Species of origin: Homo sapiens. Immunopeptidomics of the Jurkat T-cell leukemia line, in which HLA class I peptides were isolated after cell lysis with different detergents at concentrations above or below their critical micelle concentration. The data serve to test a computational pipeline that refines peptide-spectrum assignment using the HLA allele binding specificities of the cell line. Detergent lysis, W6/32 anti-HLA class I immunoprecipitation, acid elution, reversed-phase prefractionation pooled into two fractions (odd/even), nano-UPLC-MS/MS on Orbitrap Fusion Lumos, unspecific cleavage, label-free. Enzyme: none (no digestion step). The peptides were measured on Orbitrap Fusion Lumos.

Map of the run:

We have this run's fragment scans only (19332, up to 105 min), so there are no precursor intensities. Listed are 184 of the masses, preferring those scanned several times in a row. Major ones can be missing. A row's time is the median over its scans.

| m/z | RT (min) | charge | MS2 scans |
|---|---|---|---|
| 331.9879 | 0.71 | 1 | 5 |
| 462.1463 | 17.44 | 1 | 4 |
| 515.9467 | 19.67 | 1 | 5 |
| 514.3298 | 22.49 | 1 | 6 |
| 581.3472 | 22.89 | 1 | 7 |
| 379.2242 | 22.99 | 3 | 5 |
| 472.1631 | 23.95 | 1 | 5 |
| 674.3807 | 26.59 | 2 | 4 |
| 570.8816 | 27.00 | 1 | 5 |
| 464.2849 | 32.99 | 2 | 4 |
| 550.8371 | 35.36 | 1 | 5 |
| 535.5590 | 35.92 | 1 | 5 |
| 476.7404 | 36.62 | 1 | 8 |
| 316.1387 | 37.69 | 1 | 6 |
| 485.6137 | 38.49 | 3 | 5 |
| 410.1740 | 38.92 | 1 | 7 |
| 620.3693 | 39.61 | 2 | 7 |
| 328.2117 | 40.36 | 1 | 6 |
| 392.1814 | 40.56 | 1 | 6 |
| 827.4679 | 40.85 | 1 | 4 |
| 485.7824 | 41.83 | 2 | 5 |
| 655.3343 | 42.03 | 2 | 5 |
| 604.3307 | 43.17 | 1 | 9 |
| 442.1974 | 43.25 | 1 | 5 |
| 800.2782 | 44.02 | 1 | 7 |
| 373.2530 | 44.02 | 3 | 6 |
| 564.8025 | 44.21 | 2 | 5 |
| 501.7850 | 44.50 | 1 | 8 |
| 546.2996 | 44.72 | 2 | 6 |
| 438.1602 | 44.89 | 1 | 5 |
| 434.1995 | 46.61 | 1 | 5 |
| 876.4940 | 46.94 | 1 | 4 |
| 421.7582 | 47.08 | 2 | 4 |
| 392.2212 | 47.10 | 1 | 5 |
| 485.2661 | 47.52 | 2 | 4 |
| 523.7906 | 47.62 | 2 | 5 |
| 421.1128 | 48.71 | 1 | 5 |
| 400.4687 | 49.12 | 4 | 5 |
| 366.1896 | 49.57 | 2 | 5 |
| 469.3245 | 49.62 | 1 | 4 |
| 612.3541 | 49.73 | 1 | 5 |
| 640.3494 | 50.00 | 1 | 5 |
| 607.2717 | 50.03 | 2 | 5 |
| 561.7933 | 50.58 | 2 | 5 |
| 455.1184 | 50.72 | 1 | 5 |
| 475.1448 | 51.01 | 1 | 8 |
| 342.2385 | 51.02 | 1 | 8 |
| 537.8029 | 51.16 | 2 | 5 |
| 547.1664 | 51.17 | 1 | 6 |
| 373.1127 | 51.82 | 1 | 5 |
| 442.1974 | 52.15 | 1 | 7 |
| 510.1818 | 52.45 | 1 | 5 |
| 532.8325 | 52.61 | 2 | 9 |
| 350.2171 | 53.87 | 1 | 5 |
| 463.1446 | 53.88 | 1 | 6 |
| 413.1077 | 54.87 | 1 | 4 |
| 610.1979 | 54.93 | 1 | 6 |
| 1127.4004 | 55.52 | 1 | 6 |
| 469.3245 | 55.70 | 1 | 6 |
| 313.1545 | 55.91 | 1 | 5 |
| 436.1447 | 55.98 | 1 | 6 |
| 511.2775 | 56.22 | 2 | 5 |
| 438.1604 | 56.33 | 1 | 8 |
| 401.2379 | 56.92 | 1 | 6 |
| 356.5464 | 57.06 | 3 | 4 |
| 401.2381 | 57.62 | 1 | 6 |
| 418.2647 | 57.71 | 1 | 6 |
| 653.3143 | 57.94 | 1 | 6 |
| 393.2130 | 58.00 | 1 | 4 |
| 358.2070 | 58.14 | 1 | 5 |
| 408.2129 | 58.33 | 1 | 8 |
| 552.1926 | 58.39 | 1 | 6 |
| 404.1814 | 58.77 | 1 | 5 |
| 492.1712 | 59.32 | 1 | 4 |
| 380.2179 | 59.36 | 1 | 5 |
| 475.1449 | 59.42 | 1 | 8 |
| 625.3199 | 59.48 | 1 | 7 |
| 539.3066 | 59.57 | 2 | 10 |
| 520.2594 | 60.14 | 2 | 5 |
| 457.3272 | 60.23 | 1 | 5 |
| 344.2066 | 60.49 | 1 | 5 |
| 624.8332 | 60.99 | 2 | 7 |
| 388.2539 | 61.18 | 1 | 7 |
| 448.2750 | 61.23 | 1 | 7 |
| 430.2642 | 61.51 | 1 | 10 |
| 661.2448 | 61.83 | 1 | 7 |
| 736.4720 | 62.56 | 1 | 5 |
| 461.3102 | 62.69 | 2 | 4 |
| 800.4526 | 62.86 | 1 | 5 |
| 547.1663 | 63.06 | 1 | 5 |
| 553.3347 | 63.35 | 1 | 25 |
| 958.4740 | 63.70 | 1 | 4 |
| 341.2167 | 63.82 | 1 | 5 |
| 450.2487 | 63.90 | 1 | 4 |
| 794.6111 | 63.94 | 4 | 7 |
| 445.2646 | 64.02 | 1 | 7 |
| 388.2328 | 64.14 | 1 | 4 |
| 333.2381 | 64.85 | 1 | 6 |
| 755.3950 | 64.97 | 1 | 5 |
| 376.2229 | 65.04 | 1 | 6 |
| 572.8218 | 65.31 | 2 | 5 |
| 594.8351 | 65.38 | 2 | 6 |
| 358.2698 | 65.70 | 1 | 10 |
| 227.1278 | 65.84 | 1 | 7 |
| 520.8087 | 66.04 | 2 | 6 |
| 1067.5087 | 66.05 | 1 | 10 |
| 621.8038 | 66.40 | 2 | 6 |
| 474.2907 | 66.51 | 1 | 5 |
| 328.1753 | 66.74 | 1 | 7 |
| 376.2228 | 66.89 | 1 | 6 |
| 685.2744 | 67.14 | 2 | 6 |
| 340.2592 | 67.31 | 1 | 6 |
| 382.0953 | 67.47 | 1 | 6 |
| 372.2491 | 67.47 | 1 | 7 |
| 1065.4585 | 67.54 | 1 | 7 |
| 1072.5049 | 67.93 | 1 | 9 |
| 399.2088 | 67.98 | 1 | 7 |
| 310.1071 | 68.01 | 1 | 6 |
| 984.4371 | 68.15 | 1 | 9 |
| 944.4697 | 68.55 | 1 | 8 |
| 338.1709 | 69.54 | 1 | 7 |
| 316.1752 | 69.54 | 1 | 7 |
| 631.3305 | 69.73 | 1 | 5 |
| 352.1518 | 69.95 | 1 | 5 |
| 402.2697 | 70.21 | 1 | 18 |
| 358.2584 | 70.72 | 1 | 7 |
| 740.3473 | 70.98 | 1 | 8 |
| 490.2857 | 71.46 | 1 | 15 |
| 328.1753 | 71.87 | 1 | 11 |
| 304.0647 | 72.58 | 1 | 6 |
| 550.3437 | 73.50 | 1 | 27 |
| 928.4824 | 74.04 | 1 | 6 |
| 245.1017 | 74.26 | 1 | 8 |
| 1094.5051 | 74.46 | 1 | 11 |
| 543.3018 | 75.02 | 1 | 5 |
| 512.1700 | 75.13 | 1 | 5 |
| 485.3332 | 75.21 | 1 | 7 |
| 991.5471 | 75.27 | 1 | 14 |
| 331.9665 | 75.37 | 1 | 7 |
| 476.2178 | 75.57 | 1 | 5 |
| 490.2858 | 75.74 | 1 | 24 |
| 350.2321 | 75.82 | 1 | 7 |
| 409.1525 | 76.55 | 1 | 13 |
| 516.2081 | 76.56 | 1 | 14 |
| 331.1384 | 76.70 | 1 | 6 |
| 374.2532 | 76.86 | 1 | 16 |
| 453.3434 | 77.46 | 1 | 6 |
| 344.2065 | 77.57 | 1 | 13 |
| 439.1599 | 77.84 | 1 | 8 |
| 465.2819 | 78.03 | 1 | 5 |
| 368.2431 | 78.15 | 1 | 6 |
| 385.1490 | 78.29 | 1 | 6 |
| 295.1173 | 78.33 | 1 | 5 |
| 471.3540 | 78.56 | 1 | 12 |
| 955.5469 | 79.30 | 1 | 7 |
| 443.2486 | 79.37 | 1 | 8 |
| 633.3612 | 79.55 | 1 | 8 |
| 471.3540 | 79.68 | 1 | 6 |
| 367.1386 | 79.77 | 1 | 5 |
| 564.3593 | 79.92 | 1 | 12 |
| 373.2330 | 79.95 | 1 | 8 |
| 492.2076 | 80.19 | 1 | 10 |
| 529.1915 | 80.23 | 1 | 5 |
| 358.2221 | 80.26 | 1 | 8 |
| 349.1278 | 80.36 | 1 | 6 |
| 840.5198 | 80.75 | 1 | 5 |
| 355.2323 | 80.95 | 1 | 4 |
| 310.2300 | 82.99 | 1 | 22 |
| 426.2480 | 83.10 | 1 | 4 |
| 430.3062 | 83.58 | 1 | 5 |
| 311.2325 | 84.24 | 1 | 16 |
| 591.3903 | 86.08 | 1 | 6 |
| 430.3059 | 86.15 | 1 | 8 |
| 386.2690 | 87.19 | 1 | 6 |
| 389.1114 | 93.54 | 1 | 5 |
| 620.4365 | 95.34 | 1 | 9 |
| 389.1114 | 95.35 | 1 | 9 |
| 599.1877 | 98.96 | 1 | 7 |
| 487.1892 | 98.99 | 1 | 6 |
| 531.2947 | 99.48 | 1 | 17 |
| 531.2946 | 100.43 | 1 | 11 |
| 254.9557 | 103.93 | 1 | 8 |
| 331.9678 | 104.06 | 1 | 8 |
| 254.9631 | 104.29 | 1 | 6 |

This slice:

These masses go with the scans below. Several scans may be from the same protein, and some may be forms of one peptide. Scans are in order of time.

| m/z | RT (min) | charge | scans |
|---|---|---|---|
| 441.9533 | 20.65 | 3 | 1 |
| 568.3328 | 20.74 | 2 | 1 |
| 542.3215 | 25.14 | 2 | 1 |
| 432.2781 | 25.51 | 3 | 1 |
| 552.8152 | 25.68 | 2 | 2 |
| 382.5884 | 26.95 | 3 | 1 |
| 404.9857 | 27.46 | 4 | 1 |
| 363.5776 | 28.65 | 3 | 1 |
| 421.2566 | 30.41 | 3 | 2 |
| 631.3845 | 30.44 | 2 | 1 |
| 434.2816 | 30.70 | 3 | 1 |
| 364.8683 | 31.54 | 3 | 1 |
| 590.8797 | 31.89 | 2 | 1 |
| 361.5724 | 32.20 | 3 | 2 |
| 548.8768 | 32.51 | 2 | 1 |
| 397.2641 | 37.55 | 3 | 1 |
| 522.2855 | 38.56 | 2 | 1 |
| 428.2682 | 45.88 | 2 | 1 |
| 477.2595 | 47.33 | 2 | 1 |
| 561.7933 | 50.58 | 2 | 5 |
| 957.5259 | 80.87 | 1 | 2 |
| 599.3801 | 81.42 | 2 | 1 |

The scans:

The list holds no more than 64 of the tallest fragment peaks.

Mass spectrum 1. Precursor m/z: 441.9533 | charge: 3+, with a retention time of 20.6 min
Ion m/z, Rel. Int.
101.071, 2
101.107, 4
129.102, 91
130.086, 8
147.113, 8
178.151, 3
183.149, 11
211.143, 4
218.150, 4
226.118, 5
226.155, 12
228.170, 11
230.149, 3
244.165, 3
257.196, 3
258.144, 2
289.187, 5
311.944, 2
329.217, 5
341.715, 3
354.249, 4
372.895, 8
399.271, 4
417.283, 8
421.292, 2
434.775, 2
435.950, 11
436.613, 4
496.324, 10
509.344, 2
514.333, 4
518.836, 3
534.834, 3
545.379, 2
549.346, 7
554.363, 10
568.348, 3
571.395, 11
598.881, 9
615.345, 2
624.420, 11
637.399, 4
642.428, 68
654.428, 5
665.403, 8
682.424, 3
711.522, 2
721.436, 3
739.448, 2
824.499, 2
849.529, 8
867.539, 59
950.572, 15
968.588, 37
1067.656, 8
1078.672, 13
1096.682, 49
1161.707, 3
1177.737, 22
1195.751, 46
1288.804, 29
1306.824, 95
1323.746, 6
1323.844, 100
Putative peptide: KVKTPQPKKAAK
P(correct): 0.99
Could also be: none in contention
Source protein: Histone H1.3 (H1-3, P16402)
Assigned peaks: {"1323.844": "parent", "129.102": "y(1)-18", "642.428": "y(6)", "867.539": "y(8)", "1096.682": "y(10)", "1195.751": "y(11)", "968.588": "y(9)", "1177.737": "b(11)", "950.572": "y(9)-18", "1078.672": "y(10)-18", "226.155": "int PK", "435.950": "parent-18^3", "228.170": "b(2)", "554.363": "b(5)", "496.324": "int PKKAA", "417.283": "y(4)", "147.113": "y(1)", "665.403": "b(6)-17", "130.086": "y(1)-17", "289.187": "y(3)", "226.118": "int PQ", "329.217": "int VKT", "654.428": "a(6)", "354.249": "int PKK", "101.107": "a(1)", "399.271": "y(4)-18", "218.150": "y(2)", "211.143": "b(2)-17", "230.149": "int KT", "257.196": "int KK", "341.715": "b(6)^2", "682.424": "b(6)", "545.379": "y(5)", "101.071": "imm. Q"}

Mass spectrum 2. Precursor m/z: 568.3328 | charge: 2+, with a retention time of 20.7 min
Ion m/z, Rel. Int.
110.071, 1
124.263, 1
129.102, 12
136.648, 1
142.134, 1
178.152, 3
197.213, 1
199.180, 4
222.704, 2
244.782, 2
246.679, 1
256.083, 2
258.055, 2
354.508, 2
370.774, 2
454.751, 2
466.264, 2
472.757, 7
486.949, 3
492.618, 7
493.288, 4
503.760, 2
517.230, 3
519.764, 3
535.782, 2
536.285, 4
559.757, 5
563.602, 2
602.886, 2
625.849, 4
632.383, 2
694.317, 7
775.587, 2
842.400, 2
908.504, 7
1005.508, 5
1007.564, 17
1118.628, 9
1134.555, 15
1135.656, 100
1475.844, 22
Putative peptide: KVFEKSRNK
P(correct): 0.90
Could also be: none in contention
Source protein: Syntaxin-binding protein 5 (STXBP5, Q5T5C0)
Assigned peaks: {"1135.656": "parent", "1007.564": "y(8)", "129.102": "y(1)-18", "908.504": "y(7)", "632.383": "b(5)", "454.751": "y(7)^2"}

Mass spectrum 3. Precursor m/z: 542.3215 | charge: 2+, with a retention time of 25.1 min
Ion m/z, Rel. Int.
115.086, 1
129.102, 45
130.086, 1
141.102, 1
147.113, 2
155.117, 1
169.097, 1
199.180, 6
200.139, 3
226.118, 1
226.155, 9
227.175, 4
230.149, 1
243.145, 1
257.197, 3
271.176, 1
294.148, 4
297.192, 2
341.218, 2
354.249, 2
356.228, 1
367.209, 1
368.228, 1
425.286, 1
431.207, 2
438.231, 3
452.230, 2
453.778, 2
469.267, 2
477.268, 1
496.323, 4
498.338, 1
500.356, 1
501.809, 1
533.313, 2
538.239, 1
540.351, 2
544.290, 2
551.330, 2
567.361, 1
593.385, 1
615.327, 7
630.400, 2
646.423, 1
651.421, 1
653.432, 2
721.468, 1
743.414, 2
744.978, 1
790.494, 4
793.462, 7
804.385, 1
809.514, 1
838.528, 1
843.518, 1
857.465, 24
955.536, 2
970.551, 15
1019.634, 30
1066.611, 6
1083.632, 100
Putative peptide: ILNKAIHM[Oxidation]K
P(correct): 0.99
Could also be: none in contention
Source protein: Serine/threonine-protein kinase ATR (ATR, Q13535)
Assigned peaks: {"1083.632": "parent", "129.102": "y(1)-18", "857.465": "y(7)", "970.551": "y(8)", "226.155": "b(4)-18^2", "793.462": "y(7)-64", "615.327": "y(5)", "199.180": "a(2)", "790.494": "b(7)", "227.175": "b(2)", "294.148": "y(2)", "431.207": "y(3)", "540.351": "b(5)", "147.113": "y(1)", "469.267": "b(8)^2", "533.313": "parent-18^2", "544.290": "y(4)", "551.330": "y(5)-64", "341.218": "b(3)", "653.432": "b(6)", "130.086": "y(1)-17", "356.228": "int LNK", "230.149": "y(2)-64", "477.268": "y(8)-17^2", "367.209": "y(3)-64"}

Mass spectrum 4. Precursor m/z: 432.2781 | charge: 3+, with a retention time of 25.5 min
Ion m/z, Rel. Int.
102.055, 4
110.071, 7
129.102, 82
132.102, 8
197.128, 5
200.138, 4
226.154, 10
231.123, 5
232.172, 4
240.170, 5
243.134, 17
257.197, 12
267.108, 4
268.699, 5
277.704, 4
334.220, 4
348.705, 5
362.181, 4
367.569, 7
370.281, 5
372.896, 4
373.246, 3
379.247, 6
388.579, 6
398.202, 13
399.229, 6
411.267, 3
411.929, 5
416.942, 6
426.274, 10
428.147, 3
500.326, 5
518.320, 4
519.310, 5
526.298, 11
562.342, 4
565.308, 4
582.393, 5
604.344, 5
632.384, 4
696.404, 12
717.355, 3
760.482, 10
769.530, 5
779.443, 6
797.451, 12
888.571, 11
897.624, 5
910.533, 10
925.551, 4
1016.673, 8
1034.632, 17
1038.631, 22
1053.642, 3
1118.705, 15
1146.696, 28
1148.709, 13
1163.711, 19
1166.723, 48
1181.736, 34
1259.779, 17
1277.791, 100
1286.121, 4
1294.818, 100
Putative peptide: KKKLTGIKHEL
P(correct): 0.99
Could also be: none in contention
Source protein: Cofilin-1 (CFL1, P23528)
Assigned peaks: {"1294.818": "parent", "129.102": "b(2)^2", "1166.723": "y(10)", "1146.696": "b(10)-17", "1038.631": "y(9)", "243.134": "y(2)-18", "398.202": "y(3)", "1148.709": "y(10)-18", "696.404": "y(6)", "797.451": "y(7)", "257.197": "b(2)", "526.298": "y(4)", "910.533": "y(8)", "426.274": "parent-18^3", "1016.673": "b(9)-18", "132.102": "y(1)", "110.071": "imm. H", "379.247": "int IKH", "779.443": "y(7)-18", "399.229": "y(7)^2", "897.624": "b(8)", "240.170": "b(2)-17", "582.393": "b(5)-17", "348.705": "y(6)^2", "370.281": "int KKL", "769.530": "b(7)", "102.055": "imm. E", "267.108": "int HE"}

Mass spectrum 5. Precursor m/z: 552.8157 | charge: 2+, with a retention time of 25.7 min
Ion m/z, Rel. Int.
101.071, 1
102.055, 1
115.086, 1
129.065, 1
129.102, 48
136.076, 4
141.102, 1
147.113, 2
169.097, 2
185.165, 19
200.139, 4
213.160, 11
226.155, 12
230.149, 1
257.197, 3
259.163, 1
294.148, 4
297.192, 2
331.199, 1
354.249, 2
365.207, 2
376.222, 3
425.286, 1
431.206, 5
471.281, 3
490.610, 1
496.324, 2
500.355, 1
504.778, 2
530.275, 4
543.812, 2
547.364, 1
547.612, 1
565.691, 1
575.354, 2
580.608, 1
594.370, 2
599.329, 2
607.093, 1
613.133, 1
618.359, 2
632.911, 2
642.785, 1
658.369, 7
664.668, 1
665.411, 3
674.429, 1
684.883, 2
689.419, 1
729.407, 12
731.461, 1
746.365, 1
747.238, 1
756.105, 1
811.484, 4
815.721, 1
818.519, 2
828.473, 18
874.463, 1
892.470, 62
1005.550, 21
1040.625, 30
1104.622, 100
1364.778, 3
Putative peptide: VLYAKVHM[Oxidation]K
P(correct): 0.99
Could also be: none in contention
Source protein: Activating signal cointegrator 1 complex subunit 1 (ASCC1, Q8N9N2)
Assigned peaks: {"1104.622": "parent", "892.470": "y(7)", "129.102": "y(1)-18", "1005.550": "y(8)", "185.165": "a(2)", "828.473": "y(7)-64", "729.407": "y(6)", "213.160": "b(2)", "658.369": "y(5)", "431.206": "y(3)", "136.076": "imm. Y", "530.275": "y(4)", "294.148": "y(2)", "811.484": "b(7)", "665.411": "y(6)-64", "376.222": "b(3)", "594.370": "y(5)-64", "543.812": "parent-18^2", "147.113": "y(1)", "575.354": "b(5)", "365.207": "y(6)^2", "674.429": "b(6)", "230.149": "y(2)-64"}

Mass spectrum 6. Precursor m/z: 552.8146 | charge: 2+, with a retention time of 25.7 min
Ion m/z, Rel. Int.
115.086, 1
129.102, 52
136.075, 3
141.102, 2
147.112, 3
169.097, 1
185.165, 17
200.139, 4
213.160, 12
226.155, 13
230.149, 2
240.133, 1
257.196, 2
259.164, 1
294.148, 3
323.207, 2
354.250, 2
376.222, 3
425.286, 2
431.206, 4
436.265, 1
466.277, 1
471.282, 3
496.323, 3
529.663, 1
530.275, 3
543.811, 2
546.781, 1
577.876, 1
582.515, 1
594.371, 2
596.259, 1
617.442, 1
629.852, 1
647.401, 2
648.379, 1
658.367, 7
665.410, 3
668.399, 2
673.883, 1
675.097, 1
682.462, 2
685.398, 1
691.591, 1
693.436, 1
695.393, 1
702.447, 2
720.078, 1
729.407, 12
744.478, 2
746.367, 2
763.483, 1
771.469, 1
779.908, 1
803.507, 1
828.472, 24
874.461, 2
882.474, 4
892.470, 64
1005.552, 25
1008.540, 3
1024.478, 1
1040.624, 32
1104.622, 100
The same precursor as scan 5 and at about the same time. Shared peaks include that scan's y(1), y(2), y(3), y(4), y(5), y(6), y(7) and y(8).
Putative peptide: VLYAKVHM[Oxidation]K
P(correct): 0.99
Could also be: none in contention
Source protein: Activating signal cointegrator 1 complex subunit 1 (ASCC1, Q8N9N2)
Assigned peaks: {"1104.622": "parent", "892.470": "y(7)", "129.102": "y(1)-18", "1005.552": "y(8)", "828.472": "y(7)-64", "185.165": "a(2)", "729.407": "y(6)", "213.160": "b(2)", "658.367": "y(5)", "431.206": "y(3)", "136.075": "imm. Y", "530.275": "y(4)", "665.410": "y(6)-64", "294.148": "y(2)", "147.112": "y(1)", "376.222": "b(3)", "230.149": "y(2)-64", "543.811": "parent-18^2", "594.371": "y(5)-64", "436.265": "int AKVH", "466.277": "y(4)-64"}

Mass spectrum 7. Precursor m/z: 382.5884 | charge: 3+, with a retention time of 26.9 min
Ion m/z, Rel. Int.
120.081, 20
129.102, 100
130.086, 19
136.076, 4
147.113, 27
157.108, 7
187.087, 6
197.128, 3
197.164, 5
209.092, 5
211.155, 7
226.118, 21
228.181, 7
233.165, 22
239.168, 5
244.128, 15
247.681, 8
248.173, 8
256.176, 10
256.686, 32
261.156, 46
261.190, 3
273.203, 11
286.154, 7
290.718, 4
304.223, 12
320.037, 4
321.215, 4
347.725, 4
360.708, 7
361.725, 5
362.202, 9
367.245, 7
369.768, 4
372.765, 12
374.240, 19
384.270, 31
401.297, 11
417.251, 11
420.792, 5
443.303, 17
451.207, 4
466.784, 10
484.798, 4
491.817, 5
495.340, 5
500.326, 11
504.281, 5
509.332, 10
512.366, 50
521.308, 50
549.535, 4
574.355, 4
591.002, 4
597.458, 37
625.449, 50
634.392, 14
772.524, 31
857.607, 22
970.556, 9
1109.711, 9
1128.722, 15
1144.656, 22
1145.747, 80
Putative peptide: RVKKIFLNK
P(correct): 0.99
Could also be: none in contention
Source protein: Protein furry homolog-like (FRYL, O94915)
Assigned peaks: {"129.102": "y(1)-18", "1145.747": "parent", "521.308": "y(4)", "512.366": "b(4)", "625.449": "b(5)", "261.156": "y(2)", "597.458": "a(5)", "256.686": "b(4)^2", "384.270": "b(3)", "772.524": "b(6)", "147.113": "y(1)", "120.081": "b(2)-17^2", "130.086": "y(1)-17", "374.240": "y(3)", "443.303": "b(7)^2", "244.128": "y(2)-17", "634.392": "y(5)", "304.223": "b(5)-18^2", "500.326": "b(8)^2", "256.176": "b(2)", "247.681": "b(4)-18^2", "248.173": "b(4)-17^2", "228.181": "a(2)", "367.245": "b(3)-17", "504.281": "y(4)-17", "491.817": "b(8)-17^2", "495.340": "b(4)-17"}

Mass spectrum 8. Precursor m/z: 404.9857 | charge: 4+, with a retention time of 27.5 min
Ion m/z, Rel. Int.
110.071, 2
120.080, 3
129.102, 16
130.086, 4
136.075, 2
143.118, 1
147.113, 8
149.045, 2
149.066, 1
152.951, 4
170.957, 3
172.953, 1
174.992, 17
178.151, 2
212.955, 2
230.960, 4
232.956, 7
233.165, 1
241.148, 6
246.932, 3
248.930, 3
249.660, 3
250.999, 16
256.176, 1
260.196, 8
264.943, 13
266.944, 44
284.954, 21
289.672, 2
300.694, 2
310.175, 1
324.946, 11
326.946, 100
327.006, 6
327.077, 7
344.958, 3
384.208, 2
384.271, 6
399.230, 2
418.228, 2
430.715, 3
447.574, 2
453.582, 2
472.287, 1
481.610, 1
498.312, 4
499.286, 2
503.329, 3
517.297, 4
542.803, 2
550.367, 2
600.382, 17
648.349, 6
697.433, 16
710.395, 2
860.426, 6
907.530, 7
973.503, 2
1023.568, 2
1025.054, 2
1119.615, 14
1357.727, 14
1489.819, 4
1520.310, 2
Putative peptide: RVKNPDKRFTDLK
P(correct): 0.95
Could also be: none in contention
Source protein: Sorting nexin-4 (SNX4, O95219)
Assigned peaks: {"129.102": "y(1)-18", "1357.727": "b(11)", "1119.615": "y(9)", "260.196": "y(2)", "147.113": "y(1)", "907.530": "y(7)", "384.271": "b(3)", "241.148": "b(4)-17^2", "130.086": "y(1)-17", "498.312": "b(4)", "249.660": "b(4)^2", "120.080": "b(2)-17^2", "289.672": "b(5)-17^2", "710.395": "b(6)", "256.176": "b(2)"}

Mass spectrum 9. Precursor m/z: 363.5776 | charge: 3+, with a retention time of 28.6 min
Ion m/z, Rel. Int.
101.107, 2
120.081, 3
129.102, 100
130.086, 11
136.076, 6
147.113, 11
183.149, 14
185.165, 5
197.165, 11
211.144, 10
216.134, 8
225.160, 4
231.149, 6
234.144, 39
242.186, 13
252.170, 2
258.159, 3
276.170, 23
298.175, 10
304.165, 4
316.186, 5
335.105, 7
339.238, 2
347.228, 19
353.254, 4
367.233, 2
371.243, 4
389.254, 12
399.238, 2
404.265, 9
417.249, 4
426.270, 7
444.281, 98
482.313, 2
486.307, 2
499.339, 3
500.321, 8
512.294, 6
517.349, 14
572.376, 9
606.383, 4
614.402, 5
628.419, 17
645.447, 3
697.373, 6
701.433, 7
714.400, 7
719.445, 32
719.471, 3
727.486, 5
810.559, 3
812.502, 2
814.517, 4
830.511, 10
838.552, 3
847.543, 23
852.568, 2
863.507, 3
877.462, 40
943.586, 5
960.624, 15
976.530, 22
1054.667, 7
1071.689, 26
Putative peptide: KLKFKPLSK
P(correct): 0.99
Could also be: none in contention
Source protein: EH domain-binding protein 1 (EHBP1, Q8NDI1)
Assigned peaks: {"129.102": "y(1)-18", "444.281": "y(4)", "234.144": "y(2)", "719.445": "y(6)", "847.543": "y(7)", "276.170": "int KF", "347.228": "y(3)", "628.419": "b(5)-17", "960.624": "y(8)", "517.349": "b(4)", "183.149": "int PL-28", "242.186": "b(2)", "389.254": "int LKF", "147.113": "y(1)", "130.086": "y(1)-17", "298.175": "int PLS", "830.511": "y(7)-17", "211.144": "int PL", "572.376": "y(5)", "404.265": "int KFK", "216.134": "y(2)-18", "500.321": "b(4)-17", "426.270": "y(4)-18", "701.433": "y(6)-18", "353.254": "b(3)-17", "225.160": "b(2)-17", "499.339": "b(4)-18", "120.081": "imm. F", "838.552": "b(7)-17", "645.447": "b(5)", "486.307": "int FKPL", "339.238": "int KPL", "101.107": "a(1)"}

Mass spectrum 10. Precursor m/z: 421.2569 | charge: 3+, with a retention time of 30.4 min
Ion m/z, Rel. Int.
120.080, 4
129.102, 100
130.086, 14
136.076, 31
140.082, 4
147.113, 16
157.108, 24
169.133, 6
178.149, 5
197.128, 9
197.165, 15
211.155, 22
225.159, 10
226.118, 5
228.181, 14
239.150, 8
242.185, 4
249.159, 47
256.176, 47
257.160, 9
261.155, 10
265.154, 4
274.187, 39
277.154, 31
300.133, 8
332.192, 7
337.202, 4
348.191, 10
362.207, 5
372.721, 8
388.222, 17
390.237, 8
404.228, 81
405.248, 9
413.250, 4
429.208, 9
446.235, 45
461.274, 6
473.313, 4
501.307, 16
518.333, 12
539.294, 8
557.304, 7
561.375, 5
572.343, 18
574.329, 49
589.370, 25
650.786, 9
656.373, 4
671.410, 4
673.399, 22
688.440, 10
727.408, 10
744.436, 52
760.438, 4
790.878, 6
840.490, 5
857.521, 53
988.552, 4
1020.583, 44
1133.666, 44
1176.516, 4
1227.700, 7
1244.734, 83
Putative peptide: KLYLAVKNANK
P(correct): 0.90
Could also be: none in contention
Source protein: Abnormal spindle-like microcephaly-associated protein (ASPM, Q8IZT6)
Assigned peaks: {"129.102": "y(1)-18", "857.521": "y(8)", "744.436": "y(7)", "574.329": "y(5)", "249.159": "int LY-28", "446.235": "y(4)", "1020.583": "y(9)", "1133.666": "y(10)", "136.076": "imm. Y", "277.154": "int LY", "589.370": "b(5)", "673.399": "y(6)", "572.343": "b(5)-17", "388.222": "b(3)-17", "147.113": "y(1)", "501.307": "b(9)^2", "130.086": "y(1)-17", "518.333": "b(4)", "261.155": "y(2)", "348.191": "int YLA", "225.159": "b(2)-17", "727.408": "y(7)-17", "688.440": "b(6)", "405.248": "b(3)", "429.208": "y(4)-17", "372.721": "y(7)^2", "390.237": "int LYL", "332.192": "y(3)", "557.304": "y(5)-17", "461.274": "int LYLA", "840.490": "y(8)-17", "561.375": "a(5)", "656.373": "y(6)-17", "413.250": "int AVKN", "671.410": "b(6)-17", "242.185": "b(2)", "337.202": "y(6)^2"}

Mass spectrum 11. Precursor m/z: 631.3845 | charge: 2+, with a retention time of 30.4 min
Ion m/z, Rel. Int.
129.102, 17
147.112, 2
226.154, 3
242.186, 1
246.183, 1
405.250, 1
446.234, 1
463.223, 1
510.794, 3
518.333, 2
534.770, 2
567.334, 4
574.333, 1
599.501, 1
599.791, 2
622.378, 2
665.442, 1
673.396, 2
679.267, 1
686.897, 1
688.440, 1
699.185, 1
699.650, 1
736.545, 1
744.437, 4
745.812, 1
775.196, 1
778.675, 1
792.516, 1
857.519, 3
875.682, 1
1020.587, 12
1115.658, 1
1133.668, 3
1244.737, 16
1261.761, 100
Same neutral mass as scan 10, in a different charge state and at about the same time. Recurring here: that scan's y(1), y(4), y(5), y(6), y(7), y(8), y(9) and y(10).
Putative peptide: KLYLAVKNANK
P(correct): 0.99
Could also be: none in contention
Source protein: Abnormal spindle-like microcephaly-associated protein (ASPM, Q8IZT6)
Assigned peaks: {"1261.761": "parent", "129.102": "y(1)-18", "1020.587": "y(9)", "567.334": "y(10)^2", "744.437": "y(7)", "857.519": "y(8)", "1133.668": "y(10)", "510.794": "y(9)^2", "673.396": "y(6)", "622.378": "parent-18^2", "518.333": "b(4)", "147.112": "y(1)", "1115.658": "b(10)", "574.333": "y(5)", "405.250": "b(3)", "242.186": "b(2)", "446.234": "y(4)", "688.440": "b(6)"}

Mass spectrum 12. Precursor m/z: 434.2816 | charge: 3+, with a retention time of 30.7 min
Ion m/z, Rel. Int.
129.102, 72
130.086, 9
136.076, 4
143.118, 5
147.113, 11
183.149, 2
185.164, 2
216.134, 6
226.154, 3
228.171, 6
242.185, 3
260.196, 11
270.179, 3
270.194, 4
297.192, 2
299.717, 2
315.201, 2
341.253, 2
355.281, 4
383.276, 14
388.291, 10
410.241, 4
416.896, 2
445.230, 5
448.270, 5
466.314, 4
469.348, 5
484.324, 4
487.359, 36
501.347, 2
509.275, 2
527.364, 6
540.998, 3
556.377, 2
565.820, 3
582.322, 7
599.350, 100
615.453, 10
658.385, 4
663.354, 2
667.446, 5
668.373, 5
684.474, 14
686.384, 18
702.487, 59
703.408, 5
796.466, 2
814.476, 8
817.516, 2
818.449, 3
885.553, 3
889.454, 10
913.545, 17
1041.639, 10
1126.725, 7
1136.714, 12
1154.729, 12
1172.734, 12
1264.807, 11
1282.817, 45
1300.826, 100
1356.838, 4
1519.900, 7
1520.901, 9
Putative peptide: RLITDSKVKLK
P(correct): 0.99
Could also be: none in contention
Source protein: E3 ubiquitin-protein ligase ARIH1 (ARIH1, Q9Y4X5)
Assigned peaks: {"599.350": "b(5)", "1300.826": "parent", "129.102": "y(1)-18", "702.487": "y(6)", "487.359": "y(4)", "686.384": "b(6)", "913.545": "b(8)", "684.474": "y(6)-18", "383.276": "b(3)", "1154.729": "b(10)", "1136.714": "b(10)-18", "147.113": "y(1)", "260.196": "y(2)", "388.291": "y(3)", "615.453": "y(5)", "1041.639": "b(9)", "130.086": "y(1)-17", "814.476": "b(7)", "1126.725": "y(10)-18", "582.322": "b(5)-17", "216.134": "int SK", "228.171": "int KV", "469.348": "y(4)-18", "668.373": "b(6)-18", "448.270": "b(8)-18^2", "270.194": "b(2)", "355.281": "a(3)", "466.314": "b(4)-18", "658.385": "a(6)", "484.324": "b(4)", "242.185": "y(2)-18", "885.553": "a(8)", "299.717": "y(5)-17^2", "817.516": "y(7)", "341.253": "int VKL", "315.201": "int SKV", "297.192": "int SKV-18", "796.466": "b(7)-18"}

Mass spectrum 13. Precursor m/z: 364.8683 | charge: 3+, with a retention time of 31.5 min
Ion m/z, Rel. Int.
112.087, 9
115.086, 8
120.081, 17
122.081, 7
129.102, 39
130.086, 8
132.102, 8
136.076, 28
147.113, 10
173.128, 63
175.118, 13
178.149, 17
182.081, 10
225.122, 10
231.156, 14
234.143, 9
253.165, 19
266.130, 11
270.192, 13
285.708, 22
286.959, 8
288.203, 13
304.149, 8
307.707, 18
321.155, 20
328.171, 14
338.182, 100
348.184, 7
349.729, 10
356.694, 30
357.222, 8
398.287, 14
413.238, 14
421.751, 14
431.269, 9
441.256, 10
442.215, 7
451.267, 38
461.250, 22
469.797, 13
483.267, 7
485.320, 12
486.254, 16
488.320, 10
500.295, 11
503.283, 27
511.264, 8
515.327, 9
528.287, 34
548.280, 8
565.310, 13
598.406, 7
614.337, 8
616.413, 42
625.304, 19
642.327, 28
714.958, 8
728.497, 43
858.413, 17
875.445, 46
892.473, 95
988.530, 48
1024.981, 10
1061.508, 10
Putative peptide: SIRGNNIRY
P(correct): 0.99
Could also be: none in contention
Source protein: Small nuclear ribonucleoprotein Sm D1 (SNRPD1, P62314)
Assigned peaks: {"338.182": "y(2)", "892.473": "y(7)", "173.128": "a(2)", "988.530": "y(8)-17", "875.445": "y(7)-17", "451.267": "y(3)", "528.287": "b(5)", "136.076": "imm. Y", "642.327": "b(6)", "503.283": "y(8)^2", "321.155": "y(2)-17", "625.304": "b(6)-17", "328.171": "int RGN", "565.310": "y(4)", "270.192": "int IR", "500.295": "a(5)", "182.081": "y(1)", "441.256": "int IRGN", "112.087": "imm. R-17", "548.280": "y(4)-17", "511.264": "b(5)-17", "357.222": "b(3)", "614.337": "a(6)", "442.215": "int RGNN"}

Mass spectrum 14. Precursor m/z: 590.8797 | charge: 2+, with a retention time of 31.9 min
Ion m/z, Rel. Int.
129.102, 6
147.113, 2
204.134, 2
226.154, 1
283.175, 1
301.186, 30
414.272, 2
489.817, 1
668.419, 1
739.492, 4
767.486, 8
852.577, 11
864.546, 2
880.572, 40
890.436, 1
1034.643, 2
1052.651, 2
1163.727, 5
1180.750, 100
Putative peptide: KTALKTILHR
P(correct): 0.90
Could also be: none in contention
Source protein: Olfactory receptor 10D3 (OR10D3, Q8NH80)
Assigned peaks: {"1180.750": "parent", "880.572": "y(7)", "301.186": "b(3)", "767.486": "y(6)", "414.272": "b(4)", "1052.651": "y(9)", "1034.643": "y(9)-18", "283.175": "b(3)-18"}

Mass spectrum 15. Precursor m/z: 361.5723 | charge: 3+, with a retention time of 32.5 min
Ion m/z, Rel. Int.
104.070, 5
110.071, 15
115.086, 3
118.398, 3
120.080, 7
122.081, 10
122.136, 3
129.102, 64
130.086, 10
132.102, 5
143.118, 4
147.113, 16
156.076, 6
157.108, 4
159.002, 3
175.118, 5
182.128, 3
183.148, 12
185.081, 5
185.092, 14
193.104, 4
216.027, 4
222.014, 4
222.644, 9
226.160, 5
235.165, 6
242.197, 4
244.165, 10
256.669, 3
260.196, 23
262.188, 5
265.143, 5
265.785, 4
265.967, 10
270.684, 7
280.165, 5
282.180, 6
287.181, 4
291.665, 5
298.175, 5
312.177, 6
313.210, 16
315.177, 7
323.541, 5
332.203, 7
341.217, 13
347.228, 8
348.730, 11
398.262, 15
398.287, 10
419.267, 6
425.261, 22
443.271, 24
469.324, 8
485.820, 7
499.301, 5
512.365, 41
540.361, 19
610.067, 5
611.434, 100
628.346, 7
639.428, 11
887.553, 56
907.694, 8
Putative peptide: RIKAAVPSIK
P(correct): 0.99
Could also be: none in contention
Source protein: Phosphoglycerate kinase 1 (PGK1, P00558)
Assigned peaks: {"611.434": "a(6)", "129.102": "y(1)-18", "512.365": "a(5)", "260.196": "y(2)", "540.361": "b(5)", "147.113": "y(1)", "398.262": "y(8)-18^2", "639.428": "b(6)", "130.086": "y(1)-17", "398.287": "b(3)", "222.644": "y(4)^2", "347.228": "y(3)", "469.324": "b(4)", "270.684": "b(5)^2", "235.165": "b(4)^2", "280.165": "int PSI-18", "226.160": "b(4)-18^2", "298.175": "int PSI", "242.197": "a(2)"}

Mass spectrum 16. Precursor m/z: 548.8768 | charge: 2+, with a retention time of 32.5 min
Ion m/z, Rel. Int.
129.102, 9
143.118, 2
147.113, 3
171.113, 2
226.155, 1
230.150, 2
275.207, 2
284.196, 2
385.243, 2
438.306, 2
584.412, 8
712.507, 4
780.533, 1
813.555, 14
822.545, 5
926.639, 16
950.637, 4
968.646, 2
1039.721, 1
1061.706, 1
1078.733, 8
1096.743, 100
Putative peptide: GLLTKPIVKK
P(correct): 0.99
Could also be: none in contention
Source protein: Kelch repeat and BTB domain-containing protein 6 (KBTBD6, Q86V97) (or a close relative)
Assigned peaks: {"1096.743": "parent", "926.639": "y(8)", "813.555": "y(7)", "129.102": "y(1)-18", "584.412": "y(5)", "822.545": "b(8)", "712.507": "y(6)", "950.637": "b(9)", "147.113": "y(1)", "143.118": "a(2)", "385.243": "b(4)", "171.113": "b(2)", "284.196": "b(3)", "275.207": "y(2)", "438.306": "int KPIV", "1039.721": "y(9)"}

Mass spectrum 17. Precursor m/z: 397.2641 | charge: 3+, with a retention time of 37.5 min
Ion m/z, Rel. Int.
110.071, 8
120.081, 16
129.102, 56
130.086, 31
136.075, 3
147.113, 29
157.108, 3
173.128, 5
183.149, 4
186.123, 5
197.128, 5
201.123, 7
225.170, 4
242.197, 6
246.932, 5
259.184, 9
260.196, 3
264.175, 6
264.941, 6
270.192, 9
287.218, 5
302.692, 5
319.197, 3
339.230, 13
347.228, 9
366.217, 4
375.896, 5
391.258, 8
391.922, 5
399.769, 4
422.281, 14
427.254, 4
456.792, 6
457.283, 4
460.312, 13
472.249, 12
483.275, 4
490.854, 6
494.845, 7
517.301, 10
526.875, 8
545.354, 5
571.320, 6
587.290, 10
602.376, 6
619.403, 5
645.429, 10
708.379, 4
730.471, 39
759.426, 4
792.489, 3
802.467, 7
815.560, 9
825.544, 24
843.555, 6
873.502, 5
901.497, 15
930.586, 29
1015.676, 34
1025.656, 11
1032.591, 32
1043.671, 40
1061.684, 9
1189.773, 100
Putative peptide: RIKFGKLSLK
P(correct): 0.99
Could also be: none in contention
Source protein: Rac GTPase-activating protein 1 (RACGAP1, Q9H0H5)
Assigned peaks: {"1189.773": "parent", "129.102": "y(1)-18", "1043.671": "b(9)", "730.471": "b(6)", "1015.676": "a(9)", "130.086": "y(1)-17", "930.586": "b(8)", "147.113": "y(1)", "825.544": "b(7)-18", "120.081": "imm. F", "422.281": "b(7)^2", "460.312": "y(4)", "1025.656": "b(9)-18", "645.429": "y(6)", "815.560": "a(7)", "347.228": "y(3)", "270.192": "b(2)", "391.258": "parent-18^3", "201.123": "int LS", "602.376": "b(5)", "264.175": "b(4)-18^2", "242.197": "a(2)", "456.792": "b(8)-18^2", "843.555": "b(7)", "545.354": "b(4)", "186.123": "int GK", "173.128": "int LS-28", "457.283": "b(8)-17^2", "260.196": "y(2)", "792.489": "y(7)"}

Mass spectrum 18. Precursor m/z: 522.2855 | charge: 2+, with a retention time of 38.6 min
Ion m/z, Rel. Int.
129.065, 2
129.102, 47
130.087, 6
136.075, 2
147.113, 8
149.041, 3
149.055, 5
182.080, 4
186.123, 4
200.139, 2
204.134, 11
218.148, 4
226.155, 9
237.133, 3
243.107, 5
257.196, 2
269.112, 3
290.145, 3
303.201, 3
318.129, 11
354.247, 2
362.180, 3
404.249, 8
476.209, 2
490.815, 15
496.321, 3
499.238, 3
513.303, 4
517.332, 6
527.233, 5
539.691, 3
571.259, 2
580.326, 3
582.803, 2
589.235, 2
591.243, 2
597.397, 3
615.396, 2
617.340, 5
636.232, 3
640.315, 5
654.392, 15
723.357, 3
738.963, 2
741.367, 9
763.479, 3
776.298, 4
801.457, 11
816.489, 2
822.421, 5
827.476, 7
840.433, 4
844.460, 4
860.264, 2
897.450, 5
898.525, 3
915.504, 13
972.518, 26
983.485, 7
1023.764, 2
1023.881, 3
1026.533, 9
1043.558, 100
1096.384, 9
Putative peptide: AGNFHITVGK
P(correct): 0.99
Could also be: none in contention
Source protein: Endoplasmic reticulum-Golgi intermediate compartment protein 2 (ERGIC2, Q96RQ1)
Assigned peaks: {"1043.558": "parent", "129.102": "y(1)-18", "972.518": "y(9)", "654.392": "y(6)", "915.504": "y(8)", "204.134": "y(2)", "801.457": "y(7)", "741.367": "b(7)", "147.113": "y(1)", "404.249": "y(4)", "517.332": "y(5)", "130.087": "y(1)-17", "527.233": "b(5)", "822.421": "b(8)-18", "640.315": "b(6)", "897.450": "b(9)", "243.107": "b(3)", "840.433": "b(8)", "186.123": "y(2)-18", "303.201": "y(3)", "499.238": "a(5)", "723.357": "b(7)-18", "362.180": "b(7)-18^2", "129.065": "b(2)"}

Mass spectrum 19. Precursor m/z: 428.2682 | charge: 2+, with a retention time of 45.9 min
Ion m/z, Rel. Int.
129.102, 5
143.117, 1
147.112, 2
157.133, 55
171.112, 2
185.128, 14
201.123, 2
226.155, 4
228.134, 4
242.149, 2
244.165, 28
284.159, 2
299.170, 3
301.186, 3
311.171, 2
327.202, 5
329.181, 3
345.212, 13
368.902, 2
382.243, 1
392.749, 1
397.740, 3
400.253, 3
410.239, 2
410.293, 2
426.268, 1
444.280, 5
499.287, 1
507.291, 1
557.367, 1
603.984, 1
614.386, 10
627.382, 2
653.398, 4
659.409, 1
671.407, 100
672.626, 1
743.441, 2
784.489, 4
Putative peptide: ALGGIVTPK
P(correct): 0.99
Could also be: none in contention
Source protein: Tectonic-2 (TCTN2, Q96GX1)
Assigned peaks: {"671.407": "y(7)", "157.133": "a(2)", "244.165": "y(2)", "185.128": "b(2)", "345.212": "y(3)", "614.386": "y(6)", "444.280": "y(4)", "129.102": "y(1)-18", "327.202": "y(3)-18", "226.155": "y(2)-18", "653.398": "y(7)-18", "228.134": "int LGG", "784.489": "y(8)", "299.170": "b(4)", "242.149": "b(3)", "171.112": "int LG", "147.112": "y(1)", "201.123": "int VT", "143.117": "int LG-28", "426.268": "y(4)-18", "392.749": "y(8)^2", "557.367": "y(5)"}

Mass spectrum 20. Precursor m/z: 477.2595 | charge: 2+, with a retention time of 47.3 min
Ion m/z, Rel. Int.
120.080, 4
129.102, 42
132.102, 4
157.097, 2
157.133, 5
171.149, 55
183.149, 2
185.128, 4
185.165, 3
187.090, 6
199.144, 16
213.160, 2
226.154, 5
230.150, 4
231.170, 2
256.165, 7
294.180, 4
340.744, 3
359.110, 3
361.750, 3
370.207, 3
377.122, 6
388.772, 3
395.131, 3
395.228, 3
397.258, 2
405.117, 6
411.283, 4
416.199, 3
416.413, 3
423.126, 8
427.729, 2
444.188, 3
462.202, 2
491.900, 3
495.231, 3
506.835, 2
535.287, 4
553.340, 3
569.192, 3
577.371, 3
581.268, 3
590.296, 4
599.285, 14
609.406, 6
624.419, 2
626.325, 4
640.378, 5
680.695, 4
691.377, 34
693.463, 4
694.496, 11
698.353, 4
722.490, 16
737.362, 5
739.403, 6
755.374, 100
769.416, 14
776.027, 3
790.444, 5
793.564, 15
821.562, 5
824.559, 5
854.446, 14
Putative peptide: VVGVGM[Oxidation]TKF
P(correct): 0.99
Could also be: none in contention
Source protein: Sterol carrier protein 2 (SCP2, P22307)
Assigned peaks: {"755.374": "y(7)", "171.149": "a(2)", "129.102": "int VG-28", "691.377": "y(7)-64", "199.144": "b(2)", "854.446": "y(8)", "599.285": "y(5)", "256.165": "b(3)", "737.362": "y(7)-18", "790.444": "y(8)-64", "535.287": "y(5)-64", "230.150": "int TK", "120.080": "imm. F", "294.180": "y(2)", "698.353": "y(6)", "395.228": "y(3)", "157.097": "int VG", "427.729": "y(8)^2"}

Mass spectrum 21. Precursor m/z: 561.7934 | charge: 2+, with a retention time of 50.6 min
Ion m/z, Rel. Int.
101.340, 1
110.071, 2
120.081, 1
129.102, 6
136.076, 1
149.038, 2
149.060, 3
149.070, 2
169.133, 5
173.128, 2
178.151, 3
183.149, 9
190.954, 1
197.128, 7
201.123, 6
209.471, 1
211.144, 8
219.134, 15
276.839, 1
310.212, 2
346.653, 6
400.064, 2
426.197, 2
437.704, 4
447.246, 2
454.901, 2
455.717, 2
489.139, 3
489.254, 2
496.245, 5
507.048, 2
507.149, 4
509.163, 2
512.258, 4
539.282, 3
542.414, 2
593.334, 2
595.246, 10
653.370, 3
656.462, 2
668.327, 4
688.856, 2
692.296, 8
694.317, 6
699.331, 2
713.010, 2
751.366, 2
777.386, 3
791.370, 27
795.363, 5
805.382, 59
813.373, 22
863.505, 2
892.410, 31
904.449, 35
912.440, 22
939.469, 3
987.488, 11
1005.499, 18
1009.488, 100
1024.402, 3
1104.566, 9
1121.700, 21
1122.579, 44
Putative peptide: LPVNDEHVTV
P(correct): 0.99
Could also be: none in contention
Source protein: Cyclin-A2 (CCNA2, P20248)
Assigned peaks: {"1009.488": "y(9)", "805.382": "b(7)", "1122.579": "parent", "904.449": "b(8)", "912.440": "y(8)", "813.373": "y(7)", "1005.499": "b(9)", "219.134": "y(2)", "987.488": "b(9)-18", "183.149": "a(2)", "692.296": "int PVNDEH", "211.144": "b(2)", "197.128": "int PV", "201.123": "y(2)-18", "496.245": "y(9)-18^2", "795.363": "y(7)-18", "169.133": "int PV-28", "668.327": "b(6)", "777.386": "a(7)", "539.282": "b(5)", "699.331": "y(6)", "110.071": "imm. H", "426.197": "int PVND", "310.212": "b(3)"}

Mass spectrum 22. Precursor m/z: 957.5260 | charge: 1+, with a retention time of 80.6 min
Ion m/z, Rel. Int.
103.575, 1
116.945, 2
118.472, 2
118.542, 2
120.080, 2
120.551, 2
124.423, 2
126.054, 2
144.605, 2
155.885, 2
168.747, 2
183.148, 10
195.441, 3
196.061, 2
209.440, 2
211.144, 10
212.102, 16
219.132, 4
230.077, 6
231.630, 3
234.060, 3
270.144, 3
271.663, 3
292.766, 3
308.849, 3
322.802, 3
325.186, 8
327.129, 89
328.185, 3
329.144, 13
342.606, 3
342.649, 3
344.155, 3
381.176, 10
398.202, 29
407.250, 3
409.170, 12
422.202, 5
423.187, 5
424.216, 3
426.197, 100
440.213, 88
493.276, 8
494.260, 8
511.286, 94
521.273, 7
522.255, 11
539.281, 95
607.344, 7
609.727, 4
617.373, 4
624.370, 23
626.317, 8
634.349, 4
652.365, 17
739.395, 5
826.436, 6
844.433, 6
Putative peptide: LPNDVISSL
P(correct): 0.99
Could also be: none in contention
Source protein: DENN domain-containing protein 1A (DENND1A, Q8TEH3)
Assigned peaks: {"426.197": "int PNDV", "539.281": "b(5)", "511.286": "a(5)", "327.129": "int PND", "440.213": "b(4)", "624.370": "a(6)", "652.365": "b(6)", "329.144": "int NDV", "522.255": "b(5)-17", "211.144": "b(2)", "183.148": "a(2)", "626.317": "int PNDVIS", "325.186": "b(3)", "521.273": "b(5)-18", "826.436": "b(8)", "844.433": "y(8)", "422.202": "b(4)-18", "739.395": "b(7)", "423.187": "b(4)-17", "634.349": "b(6)-18", "219.132": "y(2)", "328.185": "int DVI"}

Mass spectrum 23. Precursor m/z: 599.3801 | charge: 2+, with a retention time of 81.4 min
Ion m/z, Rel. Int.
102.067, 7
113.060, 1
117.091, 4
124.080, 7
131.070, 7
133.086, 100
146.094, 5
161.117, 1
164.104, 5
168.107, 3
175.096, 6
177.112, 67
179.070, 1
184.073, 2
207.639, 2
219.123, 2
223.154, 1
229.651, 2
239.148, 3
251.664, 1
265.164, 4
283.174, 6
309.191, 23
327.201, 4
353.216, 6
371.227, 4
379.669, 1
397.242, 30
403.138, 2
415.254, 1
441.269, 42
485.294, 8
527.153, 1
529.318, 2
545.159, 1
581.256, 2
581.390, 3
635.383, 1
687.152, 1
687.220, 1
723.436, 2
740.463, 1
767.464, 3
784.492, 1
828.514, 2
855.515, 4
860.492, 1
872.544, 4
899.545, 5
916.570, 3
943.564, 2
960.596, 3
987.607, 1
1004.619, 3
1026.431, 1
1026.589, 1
Putative peptide: unassigned

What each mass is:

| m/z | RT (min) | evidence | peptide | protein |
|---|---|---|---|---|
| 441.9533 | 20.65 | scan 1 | KVKTPQPKKAAK | H1-3 |
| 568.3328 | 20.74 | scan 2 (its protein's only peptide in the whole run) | KVFEKSRNK | STXBP5 (rests on one peptide) |
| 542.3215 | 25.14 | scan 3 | ILNKAIHM[Oxidation]K | ATR |
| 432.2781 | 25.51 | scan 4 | KKKLTGIKHEL | CFL1 |
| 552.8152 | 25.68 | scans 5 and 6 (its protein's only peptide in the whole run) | VLYAKVHM[Oxidation]K | ASCC1 (rests on one peptide) |
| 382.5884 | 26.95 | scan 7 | RVKKIFLNK | FRYL |
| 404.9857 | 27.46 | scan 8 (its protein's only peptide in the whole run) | RVKNPDKRFTDLK | SNX4 (rests on one peptide) |
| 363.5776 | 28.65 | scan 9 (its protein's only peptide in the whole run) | KLKFKPLSK | EHBP1 (rests on one peptide) |
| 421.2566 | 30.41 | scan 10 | KLYLAVKNANK | ASPM |
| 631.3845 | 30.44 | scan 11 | KLYLAVKNANK | ASPM |
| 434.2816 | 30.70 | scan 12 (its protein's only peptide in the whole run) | RLITDSKVKLK | ARIH1 (rests on one peptide) |
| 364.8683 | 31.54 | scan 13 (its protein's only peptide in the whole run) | SIRGNNIRY | SNRPD1 (rests on one peptide) |
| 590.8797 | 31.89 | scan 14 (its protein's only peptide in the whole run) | KTALKTILHR | OR10D3 (rests on one peptide) |
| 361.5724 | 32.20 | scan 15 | RIKAAVPSIK | PGK1 |
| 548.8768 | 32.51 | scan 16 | GLLTKPIVKK | KBTBD6 (or a close relative) |
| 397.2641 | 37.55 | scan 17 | RIKFGKLSLK | RACGAP1 |
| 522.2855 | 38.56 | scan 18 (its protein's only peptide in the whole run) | AGNFHITVGK | ERGIC2 (rests on one peptide) |
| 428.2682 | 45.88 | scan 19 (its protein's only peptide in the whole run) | ALGGIVTPK | TCTN2 (rests on one peptide) |
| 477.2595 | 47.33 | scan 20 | VVGVGM[Oxidation]TKF | SCP2 |
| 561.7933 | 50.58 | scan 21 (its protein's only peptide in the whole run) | LPVNDEHVTV | CCNA2 (rests on one peptide) |
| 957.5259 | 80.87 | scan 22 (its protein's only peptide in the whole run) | LPNDVISSL | DENND1A (rests on one peptide) |
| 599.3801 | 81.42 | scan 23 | unassigned | - |